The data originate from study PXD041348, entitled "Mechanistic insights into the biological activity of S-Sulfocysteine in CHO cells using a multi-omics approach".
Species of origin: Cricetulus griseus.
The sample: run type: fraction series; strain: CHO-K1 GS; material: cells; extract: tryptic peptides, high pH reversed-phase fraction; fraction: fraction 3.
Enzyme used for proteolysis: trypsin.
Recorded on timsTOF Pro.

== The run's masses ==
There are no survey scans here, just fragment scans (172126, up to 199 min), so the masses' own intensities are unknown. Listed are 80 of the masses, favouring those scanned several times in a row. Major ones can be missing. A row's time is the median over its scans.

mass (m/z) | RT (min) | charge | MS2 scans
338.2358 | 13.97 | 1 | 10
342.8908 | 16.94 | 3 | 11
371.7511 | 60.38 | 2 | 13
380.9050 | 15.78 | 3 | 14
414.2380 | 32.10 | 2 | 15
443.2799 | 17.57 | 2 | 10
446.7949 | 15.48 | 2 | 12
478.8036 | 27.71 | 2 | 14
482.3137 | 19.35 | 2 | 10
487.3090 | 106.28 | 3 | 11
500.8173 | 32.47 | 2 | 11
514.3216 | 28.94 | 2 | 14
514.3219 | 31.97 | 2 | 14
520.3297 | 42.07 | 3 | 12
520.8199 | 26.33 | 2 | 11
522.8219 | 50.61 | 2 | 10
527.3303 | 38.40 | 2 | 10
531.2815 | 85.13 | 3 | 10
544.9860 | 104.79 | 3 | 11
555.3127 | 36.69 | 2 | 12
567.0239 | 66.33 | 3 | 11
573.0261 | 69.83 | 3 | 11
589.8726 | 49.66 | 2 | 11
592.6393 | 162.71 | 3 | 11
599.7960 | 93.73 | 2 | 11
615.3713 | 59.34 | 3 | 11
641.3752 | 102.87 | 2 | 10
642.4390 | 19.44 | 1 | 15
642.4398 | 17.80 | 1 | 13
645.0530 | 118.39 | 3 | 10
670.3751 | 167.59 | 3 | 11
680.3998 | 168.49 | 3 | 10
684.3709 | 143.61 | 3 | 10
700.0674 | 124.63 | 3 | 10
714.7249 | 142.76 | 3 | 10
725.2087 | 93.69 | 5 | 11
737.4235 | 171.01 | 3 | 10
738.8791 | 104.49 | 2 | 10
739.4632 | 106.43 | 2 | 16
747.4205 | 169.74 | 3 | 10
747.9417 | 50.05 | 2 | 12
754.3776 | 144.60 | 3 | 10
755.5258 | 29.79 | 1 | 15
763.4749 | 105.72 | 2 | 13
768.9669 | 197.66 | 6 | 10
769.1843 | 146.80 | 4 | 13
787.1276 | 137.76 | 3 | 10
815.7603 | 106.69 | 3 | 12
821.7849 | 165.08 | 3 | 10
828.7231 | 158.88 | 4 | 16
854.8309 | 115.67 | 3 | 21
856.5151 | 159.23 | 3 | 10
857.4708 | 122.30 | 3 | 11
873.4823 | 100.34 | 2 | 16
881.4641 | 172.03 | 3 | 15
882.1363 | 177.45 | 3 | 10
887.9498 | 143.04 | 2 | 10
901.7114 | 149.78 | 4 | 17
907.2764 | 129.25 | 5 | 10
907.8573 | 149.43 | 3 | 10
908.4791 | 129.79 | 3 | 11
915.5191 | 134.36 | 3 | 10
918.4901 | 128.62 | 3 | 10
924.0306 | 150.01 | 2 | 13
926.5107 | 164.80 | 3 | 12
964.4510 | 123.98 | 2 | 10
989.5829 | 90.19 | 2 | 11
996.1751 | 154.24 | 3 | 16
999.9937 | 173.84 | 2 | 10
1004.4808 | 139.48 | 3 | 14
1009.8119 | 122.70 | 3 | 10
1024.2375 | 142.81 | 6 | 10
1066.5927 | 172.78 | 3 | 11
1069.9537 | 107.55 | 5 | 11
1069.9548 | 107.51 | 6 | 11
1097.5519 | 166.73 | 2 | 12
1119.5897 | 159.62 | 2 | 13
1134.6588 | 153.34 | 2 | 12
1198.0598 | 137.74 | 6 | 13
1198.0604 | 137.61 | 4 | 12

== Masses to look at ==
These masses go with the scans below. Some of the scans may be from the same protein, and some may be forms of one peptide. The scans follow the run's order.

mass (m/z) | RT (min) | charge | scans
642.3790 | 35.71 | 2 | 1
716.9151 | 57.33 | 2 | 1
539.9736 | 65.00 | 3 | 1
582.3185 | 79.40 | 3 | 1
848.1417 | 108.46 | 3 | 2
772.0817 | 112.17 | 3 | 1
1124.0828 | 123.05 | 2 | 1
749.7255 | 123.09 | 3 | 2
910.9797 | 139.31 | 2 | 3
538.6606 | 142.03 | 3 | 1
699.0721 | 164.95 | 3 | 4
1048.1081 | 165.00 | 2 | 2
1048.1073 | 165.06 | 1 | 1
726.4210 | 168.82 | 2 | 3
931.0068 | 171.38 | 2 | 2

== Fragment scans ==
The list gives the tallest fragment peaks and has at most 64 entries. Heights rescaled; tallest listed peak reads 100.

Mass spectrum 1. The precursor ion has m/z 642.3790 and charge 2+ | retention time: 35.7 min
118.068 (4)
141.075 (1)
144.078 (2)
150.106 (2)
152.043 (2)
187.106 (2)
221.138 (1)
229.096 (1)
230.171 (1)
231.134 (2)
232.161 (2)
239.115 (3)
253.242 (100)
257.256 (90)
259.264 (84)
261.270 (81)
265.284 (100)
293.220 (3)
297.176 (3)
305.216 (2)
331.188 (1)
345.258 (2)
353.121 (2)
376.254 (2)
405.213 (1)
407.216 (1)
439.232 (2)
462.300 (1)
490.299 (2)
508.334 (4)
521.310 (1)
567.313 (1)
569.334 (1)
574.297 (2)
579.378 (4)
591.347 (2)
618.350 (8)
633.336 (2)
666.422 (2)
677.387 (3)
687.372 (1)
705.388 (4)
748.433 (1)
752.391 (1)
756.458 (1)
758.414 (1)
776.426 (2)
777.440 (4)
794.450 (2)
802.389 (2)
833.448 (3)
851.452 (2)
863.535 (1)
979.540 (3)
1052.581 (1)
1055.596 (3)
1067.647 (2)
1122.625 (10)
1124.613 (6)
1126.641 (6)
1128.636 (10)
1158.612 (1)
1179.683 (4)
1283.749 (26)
Explained peaks: {"618.350": "b(3)", "777.440": "y(5)-NH3", "579.378": "y(3)", "705.388": "b(4)", "508.334": "y(2)", "833.448": "b(6)", "776.426": "b(5)", "376.254": "b(1)", "305.216": "tag ion", "666.422": "y(4)", "490.299": "b(2)", "748.433": "a(5)", "758.414": "b(5)-H2O", "687.372": "b(4)-H2O", "462.300": "a(2)"}
Best candidate: [TMTpro]-ANQSAGK[TMTpro] (probable, 90%)

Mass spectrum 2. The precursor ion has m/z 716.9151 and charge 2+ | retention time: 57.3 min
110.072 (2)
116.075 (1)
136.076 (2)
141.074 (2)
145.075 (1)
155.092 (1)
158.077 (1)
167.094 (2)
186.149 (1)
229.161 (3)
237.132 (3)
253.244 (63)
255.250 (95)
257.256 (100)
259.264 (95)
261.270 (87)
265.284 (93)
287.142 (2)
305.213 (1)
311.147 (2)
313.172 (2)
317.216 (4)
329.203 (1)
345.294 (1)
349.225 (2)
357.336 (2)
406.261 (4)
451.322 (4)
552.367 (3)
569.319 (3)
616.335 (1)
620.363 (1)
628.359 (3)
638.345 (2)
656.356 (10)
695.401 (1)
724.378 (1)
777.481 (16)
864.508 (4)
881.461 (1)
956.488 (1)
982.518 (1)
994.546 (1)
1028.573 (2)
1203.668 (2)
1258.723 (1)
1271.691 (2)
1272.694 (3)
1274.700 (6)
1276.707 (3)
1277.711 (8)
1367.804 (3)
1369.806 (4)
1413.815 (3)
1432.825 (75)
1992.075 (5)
Explained peaks: {"1432.825": "precursor", "777.481": "y(4)", "656.356": "b(3)", "864.508": "y(5)", "406.261": "b(1)", "451.322": "y(1)", "569.319": "b(2)", "552.367": "y(2)", "628.359": "a(3)", "136.076": "immonium Y", "638.345": "b(3)-H2O", "982.518": "b(6)", "305.213": "tag ion", "881.461": "b(5)"}
Best candidate: [TMTpro]-TYSPQTK[TMTpro] (favoured, 65%)

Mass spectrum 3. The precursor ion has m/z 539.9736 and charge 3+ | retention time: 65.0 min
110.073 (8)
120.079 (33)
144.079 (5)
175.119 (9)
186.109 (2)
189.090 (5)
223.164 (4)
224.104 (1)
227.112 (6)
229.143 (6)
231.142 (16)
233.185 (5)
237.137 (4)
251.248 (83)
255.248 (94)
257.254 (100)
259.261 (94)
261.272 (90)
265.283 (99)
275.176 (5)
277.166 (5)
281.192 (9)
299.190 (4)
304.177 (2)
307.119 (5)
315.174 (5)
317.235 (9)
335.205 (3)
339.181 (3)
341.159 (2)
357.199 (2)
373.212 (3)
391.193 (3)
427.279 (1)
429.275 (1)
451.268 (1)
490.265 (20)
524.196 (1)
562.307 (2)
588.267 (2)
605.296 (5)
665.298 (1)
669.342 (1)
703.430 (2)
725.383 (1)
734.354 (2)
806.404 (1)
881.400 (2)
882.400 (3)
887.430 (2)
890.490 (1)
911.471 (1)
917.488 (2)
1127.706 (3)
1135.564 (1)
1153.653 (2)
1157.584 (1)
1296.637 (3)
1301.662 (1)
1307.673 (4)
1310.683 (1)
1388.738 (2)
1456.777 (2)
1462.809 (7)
Explained peaks: {"120.079": "immonium F", "490.265": "y(4)", "175.119": "y(1)", "605.296": "y(5)", "391.193": "y(3)", "588.267": "y(5)-NH3", "881.400": "y(7)"}
Best candidate: [TMTpro]-K[TMTpro]FEDVSER (probable, 90%)

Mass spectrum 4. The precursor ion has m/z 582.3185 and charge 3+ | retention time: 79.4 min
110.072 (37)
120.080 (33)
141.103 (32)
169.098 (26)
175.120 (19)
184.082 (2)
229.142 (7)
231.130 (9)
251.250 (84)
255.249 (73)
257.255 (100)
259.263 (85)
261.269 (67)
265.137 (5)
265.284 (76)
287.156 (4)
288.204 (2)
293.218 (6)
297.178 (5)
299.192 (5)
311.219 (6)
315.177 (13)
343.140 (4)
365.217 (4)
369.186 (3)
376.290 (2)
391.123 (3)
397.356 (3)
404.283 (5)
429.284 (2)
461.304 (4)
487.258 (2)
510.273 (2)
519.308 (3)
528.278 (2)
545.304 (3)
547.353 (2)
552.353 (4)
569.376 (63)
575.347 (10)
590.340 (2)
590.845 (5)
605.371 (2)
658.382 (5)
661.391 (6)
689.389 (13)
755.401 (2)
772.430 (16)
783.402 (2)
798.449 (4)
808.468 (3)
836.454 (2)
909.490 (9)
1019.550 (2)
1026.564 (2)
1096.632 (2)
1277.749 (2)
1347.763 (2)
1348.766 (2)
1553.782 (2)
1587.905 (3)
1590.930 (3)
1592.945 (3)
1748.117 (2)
Explained peaks: {"110.072": "immonium H", "120.080": "immonium F", "175.120": "y(1)", "772.430": "y(6)", "689.389": "b(4)", "575.347": "b(3)", "909.490": "y(7)", "661.391": "a(4)", "404.283": "b(1)", "658.382": "y(5)", "461.304": "b(2)", "808.468": "a(5)", "545.304": "y(4)", "376.290": "a(1)", "836.454": "b(5)", "288.204": "y(2)", "547.353": "a(3)", "528.278": "y(4)-NH3", "755.401": "y(6)-NH3", "487.258": "b(6)^2+"}
Best candidate: [TMTpro]-VGNNFHNLQEIR (secure, 99%)

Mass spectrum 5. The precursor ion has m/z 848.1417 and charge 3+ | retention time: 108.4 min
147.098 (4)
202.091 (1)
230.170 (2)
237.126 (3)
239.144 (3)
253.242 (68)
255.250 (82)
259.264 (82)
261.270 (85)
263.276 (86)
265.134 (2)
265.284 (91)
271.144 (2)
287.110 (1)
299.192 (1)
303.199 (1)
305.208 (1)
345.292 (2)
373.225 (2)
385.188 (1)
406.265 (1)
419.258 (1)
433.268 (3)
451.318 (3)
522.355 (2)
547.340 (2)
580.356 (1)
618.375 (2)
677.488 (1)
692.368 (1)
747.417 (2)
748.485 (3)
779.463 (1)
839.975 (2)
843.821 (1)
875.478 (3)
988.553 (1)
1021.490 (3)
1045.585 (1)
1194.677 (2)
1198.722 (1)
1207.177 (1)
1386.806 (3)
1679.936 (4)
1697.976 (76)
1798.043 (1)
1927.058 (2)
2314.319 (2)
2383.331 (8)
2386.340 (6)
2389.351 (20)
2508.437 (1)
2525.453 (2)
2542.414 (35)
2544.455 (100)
Explained peaks: -
Best candidate: unassigned
Seems to contain ions of: [TMTpro]-ELAEQLGLSTGEK[TMTpro]EK[TMTpro] [z=3] - y(1) 451.318, b(2) 547.340, b(3) 618.375, b(4) 747.417, b(5) 875.478, b(7) 1045.585, y(5) 1198.722, y(7) 1386.806

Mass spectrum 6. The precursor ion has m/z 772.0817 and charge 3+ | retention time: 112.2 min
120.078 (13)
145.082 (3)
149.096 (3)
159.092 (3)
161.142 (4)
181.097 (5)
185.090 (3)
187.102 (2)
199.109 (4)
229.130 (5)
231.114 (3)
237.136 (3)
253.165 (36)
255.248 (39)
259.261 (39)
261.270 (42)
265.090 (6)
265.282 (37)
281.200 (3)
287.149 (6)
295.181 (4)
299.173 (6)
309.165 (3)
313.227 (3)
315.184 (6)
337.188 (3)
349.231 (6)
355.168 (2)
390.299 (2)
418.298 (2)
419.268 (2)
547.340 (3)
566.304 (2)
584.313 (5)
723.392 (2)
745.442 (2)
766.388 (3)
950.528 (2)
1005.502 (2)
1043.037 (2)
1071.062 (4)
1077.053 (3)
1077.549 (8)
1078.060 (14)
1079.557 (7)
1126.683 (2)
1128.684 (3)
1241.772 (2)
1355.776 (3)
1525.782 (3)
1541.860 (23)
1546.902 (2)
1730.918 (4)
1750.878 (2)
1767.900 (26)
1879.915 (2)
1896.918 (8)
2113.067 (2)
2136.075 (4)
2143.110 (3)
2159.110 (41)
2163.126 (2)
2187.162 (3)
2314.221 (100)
Explained peaks: {"2314.221": "precursor", "1767.900": "y(16)", "1896.918": "y(17)", "584.313": "y(6)", "229.130": "y(2)-NH3", "1730.918": "b(12)", "547.340": "b(2)", "1750.878": "y(16)-NH3", "418.298": "b(1)", "390.299": "a(1)", "723.392": "y(7)-NH3", "1879.915": "y(17)-NH3", "566.304": "y(6)-H2O"}
Best candidate: [TMTpro]-IEPEPFGNC[Carbamidomethyl]LLRPGSPAR (uncertain, 60%)

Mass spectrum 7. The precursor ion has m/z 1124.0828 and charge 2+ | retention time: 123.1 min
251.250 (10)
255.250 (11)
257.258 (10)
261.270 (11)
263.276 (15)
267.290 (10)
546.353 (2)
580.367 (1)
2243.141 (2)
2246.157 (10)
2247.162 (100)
Explained peaks: {"2247.162": "precursor", "546.353": "b(3)", "580.367": "y(2)"}
Best candidate: [TMTpro]-AGLPGFYDPC[Carbamidomethyl]VGEEK[TMTpro] (uncertain, 60%)

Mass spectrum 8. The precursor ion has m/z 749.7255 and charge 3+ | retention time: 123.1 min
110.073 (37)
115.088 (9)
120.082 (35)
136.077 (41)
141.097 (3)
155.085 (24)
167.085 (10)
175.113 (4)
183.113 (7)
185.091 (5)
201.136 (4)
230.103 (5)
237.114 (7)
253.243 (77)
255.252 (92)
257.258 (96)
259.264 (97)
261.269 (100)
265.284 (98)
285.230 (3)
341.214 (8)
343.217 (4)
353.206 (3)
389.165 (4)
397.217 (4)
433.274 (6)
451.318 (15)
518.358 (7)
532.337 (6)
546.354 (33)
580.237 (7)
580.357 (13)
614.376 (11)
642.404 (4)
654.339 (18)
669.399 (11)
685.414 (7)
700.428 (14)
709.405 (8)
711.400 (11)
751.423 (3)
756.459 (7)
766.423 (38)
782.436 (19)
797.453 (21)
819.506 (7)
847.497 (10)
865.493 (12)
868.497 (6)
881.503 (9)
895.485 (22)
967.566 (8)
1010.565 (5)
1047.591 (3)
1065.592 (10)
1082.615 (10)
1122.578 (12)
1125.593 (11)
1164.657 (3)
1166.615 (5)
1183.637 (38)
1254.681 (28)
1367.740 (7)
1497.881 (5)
Explained peaks: {"136.077": "immonium Y", "766.423": "y(4)", "120.082": "immonium F", "546.354": "b(3)", "451.318": "y(1)", "700.428": "b(5)", "580.357": "y(2)", "865.493": "y(5)", "1122.578": "y(7)", "1125.593": "b(8)", "847.497": "b(6)", "709.405": "y(3)", "518.358": "a(3)", "580.237": "internal PGFYD", "819.506": "a(6)", "433.274": "b(2)", "1010.565": "b(7)"}
Best candidate: [TMTpro]-AGLPGFYDPC[Carbamidomethyl]VGEEK[TMTpro] (secure, 99%)
Probably co-isolated: [TMTpro]-GLGHQVATDALVAMEK[TMTpro] [z=3] - b(3) 532.337, b(4) 669.399, y(3) 711.400, y(4) 782.436, b(5) 797.453, y(5) 881.503, b(7) 967.566, b(9) 1183.637, b(10) 1254.681

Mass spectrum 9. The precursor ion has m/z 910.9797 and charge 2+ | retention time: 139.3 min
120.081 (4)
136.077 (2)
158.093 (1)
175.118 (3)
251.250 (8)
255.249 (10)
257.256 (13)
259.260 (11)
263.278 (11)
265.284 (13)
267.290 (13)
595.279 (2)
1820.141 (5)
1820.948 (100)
Explained peaks: {"1820.948": "precursor", "120.081": "immonium F", "175.118": "y(1)", "595.279": "y(5)", "136.077": "immonium Y", "158.093": "y(1)-NH3"}
Best candidate: [TMTpro]-AGFFGTIVEYGAER (uncertain, 60%)

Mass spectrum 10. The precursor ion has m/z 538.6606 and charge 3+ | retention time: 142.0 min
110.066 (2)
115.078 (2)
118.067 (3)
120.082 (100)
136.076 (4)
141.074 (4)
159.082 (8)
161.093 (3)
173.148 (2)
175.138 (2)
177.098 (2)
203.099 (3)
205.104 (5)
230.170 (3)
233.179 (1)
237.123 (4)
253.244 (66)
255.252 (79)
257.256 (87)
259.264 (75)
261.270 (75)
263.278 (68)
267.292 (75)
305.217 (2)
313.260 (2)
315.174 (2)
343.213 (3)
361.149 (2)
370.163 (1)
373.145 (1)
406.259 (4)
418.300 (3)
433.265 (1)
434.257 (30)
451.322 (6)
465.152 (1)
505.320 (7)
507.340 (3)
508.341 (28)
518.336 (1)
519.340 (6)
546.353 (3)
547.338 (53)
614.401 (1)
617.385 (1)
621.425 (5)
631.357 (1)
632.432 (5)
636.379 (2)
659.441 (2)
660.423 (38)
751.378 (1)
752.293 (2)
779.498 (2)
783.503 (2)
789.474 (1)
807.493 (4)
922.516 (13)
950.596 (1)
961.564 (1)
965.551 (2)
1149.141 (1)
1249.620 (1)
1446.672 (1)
Explained peaks: {"120.082": "immonium F", "547.338": "b(2)", "660.423": "b(3)", "434.257": "b(1)", "508.341": "y(2)", "922.516": "b(5)", "519.340": "a(2)", "451.322": "y(1)", "621.425": "y(3)", "632.432": "a(3)", "807.493": "b(4)", "406.259": "a(1)", "779.498": "a(4)", "789.474": "b(4)-H2O"}
Best candidate: [TMTpro]-ELLFDAIGK[TMTpro] (secure, 99%)

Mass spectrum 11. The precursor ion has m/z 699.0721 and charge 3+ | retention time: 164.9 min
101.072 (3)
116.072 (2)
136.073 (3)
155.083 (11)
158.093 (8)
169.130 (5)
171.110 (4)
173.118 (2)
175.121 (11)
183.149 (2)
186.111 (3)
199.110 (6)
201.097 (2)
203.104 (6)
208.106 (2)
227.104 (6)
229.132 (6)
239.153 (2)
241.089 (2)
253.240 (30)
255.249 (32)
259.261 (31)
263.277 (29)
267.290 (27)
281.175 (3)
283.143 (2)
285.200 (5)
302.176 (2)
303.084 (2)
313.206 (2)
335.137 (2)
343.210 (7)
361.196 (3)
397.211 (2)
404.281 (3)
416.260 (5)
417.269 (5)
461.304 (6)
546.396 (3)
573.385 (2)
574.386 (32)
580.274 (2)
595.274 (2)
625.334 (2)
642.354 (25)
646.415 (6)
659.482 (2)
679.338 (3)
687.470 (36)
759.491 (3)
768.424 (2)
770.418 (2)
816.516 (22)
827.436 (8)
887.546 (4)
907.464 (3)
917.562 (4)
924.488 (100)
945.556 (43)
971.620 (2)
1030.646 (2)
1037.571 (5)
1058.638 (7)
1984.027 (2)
Explained peaks: {"924.488": "y(9)", "945.556": "b(6)", "687.470": "b(4)", "574.386": "b(3)", "642.354": "y(6)", "816.516": "b(5)", "155.083": "internal PG", "175.121": "y(1)", "827.436": "y(8)", "158.093": "y(1)-NH3", "1058.638": "b(7)", "461.304": "b(2)", "227.104": "internal PE", "229.132": "y(2)-NH3", "416.260": "y(4)", "1037.571": "y(10)", "917.562": "a(6)", "404.281": "b(1)", "546.396": "a(3)", "101.072": "immonium Q", "907.464": "y(9)-NH3", "580.274": "internal PGQPEA", "625.334": "y(6)-NH3", "770.418": "y(7)", "1030.646": "a(7)", "173.118": "y(3)^2+"}
Best candidate: [TMTpro]-VGLLEELLPGQPEAVAR (secure, 99%)

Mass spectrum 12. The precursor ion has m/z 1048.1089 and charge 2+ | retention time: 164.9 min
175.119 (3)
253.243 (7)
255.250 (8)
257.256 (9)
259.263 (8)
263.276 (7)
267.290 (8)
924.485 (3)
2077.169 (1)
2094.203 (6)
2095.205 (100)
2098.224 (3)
Explained peaks: {"2095.205": "precursor", "175.119": "y(1)", "924.485": "y(9)"}
Best candidate: [TMTpro]-VGLLEELLPGQPEAVAR (uncertain, 60%)

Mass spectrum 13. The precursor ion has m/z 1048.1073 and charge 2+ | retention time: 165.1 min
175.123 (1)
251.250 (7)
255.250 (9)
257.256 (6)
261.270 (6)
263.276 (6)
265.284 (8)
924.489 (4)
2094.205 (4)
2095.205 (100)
Explained peaks: {"2095.205": "precursor", "924.489": "y(9)"}
Best candidate: [TMTpro]-VGLLEELLPGQPEAVAR (uncertain, 60%)

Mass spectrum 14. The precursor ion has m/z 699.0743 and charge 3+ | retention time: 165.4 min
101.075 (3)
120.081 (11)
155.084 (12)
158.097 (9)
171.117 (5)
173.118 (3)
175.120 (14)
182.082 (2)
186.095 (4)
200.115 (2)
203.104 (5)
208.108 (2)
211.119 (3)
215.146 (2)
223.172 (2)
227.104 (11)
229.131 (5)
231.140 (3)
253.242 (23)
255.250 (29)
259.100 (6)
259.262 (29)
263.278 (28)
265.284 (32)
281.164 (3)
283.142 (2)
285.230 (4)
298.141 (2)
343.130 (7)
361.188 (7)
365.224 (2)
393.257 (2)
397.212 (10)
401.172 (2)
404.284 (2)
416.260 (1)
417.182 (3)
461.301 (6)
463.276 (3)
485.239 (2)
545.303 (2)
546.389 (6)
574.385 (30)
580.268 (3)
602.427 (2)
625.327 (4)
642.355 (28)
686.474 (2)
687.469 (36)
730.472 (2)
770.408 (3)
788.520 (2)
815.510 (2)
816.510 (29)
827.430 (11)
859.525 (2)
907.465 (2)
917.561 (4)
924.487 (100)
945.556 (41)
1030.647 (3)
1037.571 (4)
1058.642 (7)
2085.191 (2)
Same precursor as scan 11 and at about the same time. Shared peaks include that scan's y(1), y(3)^2+, y(4), y(6), y(7), y(8), y(9) and y(10).
Explained peaks: {"924.487": "y(9)", "945.556": "b(6)", "687.469": "b(4)", "574.385": "b(3)", "816.510": "b(5)", "642.355": "y(6)", "175.120": "y(1)", "227.104": "internal PE", "827.430": "y(8)", "1058.642": "b(7)", "461.301": "b(2)", "546.389": "a(3)", "229.131": "y(2)-NH3", "917.561": "a(6)", "625.327": "y(6)-NH3", "1037.571": "y(10)", "770.408": "y(7)", "1030.647": "a(7)", "173.118": "y(3)^2+", "580.268": "internal PGQPEA", "404.284": "b(1)", "907.465": "y(9)-NH3", "298.141": "internal PEA", "545.303": "y(5)", "788.520": "a(5)", "416.260": "y(4)"}
Best candidate: [TMTpro]-VGLLEELLPGQPEAVAR (secure, 99%)

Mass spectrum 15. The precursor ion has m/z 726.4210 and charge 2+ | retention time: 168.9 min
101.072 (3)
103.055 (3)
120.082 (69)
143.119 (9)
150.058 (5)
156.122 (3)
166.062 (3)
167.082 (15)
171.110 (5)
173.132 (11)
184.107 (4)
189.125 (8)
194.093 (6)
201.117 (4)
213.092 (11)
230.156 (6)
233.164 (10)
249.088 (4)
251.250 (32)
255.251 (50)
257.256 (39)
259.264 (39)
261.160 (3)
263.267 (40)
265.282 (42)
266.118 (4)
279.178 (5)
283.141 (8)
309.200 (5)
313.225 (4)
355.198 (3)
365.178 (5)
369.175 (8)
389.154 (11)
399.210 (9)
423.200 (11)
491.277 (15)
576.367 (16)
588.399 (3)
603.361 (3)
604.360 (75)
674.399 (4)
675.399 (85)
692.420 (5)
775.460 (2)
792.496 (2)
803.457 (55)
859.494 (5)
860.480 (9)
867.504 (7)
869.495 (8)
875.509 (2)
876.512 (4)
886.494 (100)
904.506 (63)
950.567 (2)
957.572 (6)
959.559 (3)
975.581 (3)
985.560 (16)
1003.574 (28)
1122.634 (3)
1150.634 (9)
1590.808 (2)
Explained peaks: {"886.494": "b(6)-H2O", "675.399": "b(4)", "604.360": "b(3)", "120.082": "immonium F", "904.506": "b(6)", "803.457": "b(5)", "1003.574": "b(7)", "985.560": "b(7)-H2O", "576.367": "a(3)", "491.277": "b(2)", "233.164": "internal FL-CO", "1150.634": "b(8)", "189.125": "y(2)", "876.512": "a(6)", "101.072": "immonium Q", "975.581": "a(7)", "261.160": "internal FL", "775.460": "a(5)"}
Best candidate: [TMTpro]-EGIAQTVFLGL (secure, 99%)

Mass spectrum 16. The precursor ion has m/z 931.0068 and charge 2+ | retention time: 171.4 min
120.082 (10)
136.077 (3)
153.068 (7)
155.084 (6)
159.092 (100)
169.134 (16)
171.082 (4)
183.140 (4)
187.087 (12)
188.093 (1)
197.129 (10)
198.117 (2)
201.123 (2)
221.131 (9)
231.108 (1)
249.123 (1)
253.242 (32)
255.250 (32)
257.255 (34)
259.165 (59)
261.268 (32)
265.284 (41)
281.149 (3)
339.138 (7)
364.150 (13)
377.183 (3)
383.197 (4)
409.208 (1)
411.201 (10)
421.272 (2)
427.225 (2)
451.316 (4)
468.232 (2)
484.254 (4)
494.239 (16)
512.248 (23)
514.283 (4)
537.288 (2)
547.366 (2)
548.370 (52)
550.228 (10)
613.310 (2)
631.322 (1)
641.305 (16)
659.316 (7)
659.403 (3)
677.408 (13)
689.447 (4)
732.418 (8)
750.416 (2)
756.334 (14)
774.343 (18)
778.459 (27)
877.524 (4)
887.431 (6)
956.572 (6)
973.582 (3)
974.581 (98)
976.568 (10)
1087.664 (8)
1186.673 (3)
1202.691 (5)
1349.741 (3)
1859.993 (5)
Explained peaks: -
Best candidate: no reliable match

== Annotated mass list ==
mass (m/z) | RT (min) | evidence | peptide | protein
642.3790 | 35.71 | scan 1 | [TMTpro]-ANQSAGK[TMTpro] | Thumpd3
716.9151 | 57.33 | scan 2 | [TMTpro]-TYSPQTK[TMTpro] (uncertain) | Gyg1, if the peptide is right
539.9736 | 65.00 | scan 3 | [TMTpro]-K[TMTpro]FEDVSER | Gss
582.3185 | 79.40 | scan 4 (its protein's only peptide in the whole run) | [TMTpro]-VGNNFHNLQEIR | Anapc10 (rests on one peptide)
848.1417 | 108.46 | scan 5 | unlabelled | -
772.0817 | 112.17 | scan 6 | [TMTpro]-IEPEPFGNC[Carbamidomethyl]LLRPGSPAR (uncertain) | Gss, if the peptide is right
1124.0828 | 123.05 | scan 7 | [TMTpro]-AGLPGFYDPC[Carbamidomethyl]VGEEK[TMTpro] (uncertain) | Dnajc11, if the peptide is right
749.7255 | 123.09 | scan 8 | [TMTpro]-AGLPGFYDPC[Carbamidomethyl]VGEEK[TMTpro] | Dnajc11
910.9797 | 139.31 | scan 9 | [TMTpro]-AGFFGTIVEYGAER (uncertain) | Dnajc11, if the peptide is right
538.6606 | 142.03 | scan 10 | [TMTpro]-ELLFDAIGK[TMTpro] | T-complex protein 11-like protein 1 (G3GYX3)
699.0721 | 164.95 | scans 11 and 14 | [TMTpro]-VGLLEELLPGQPEAVAR | Gss
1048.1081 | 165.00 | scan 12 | [TMTpro]-VGLLEELLPGQPEAVAR (uncertain) | Gss, if the peptide is right
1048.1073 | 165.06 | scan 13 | [TMTpro]-VGLLEELLPGQPEAVAR (uncertain) | Gss, if the peptide is right
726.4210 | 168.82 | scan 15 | [TMTpro]-EGIAQTVFLGL | Gss
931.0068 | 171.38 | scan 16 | unlabelled | -

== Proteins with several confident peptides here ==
- Scans 3, 11, 14 and 15: 3 peptides of Glutathione synthetase (Gss, G3HAP7). These scans cover residues 113-123, 238-245 and 314-330 of its 474 residues. Scans 6, 12 and 13 may belong here too.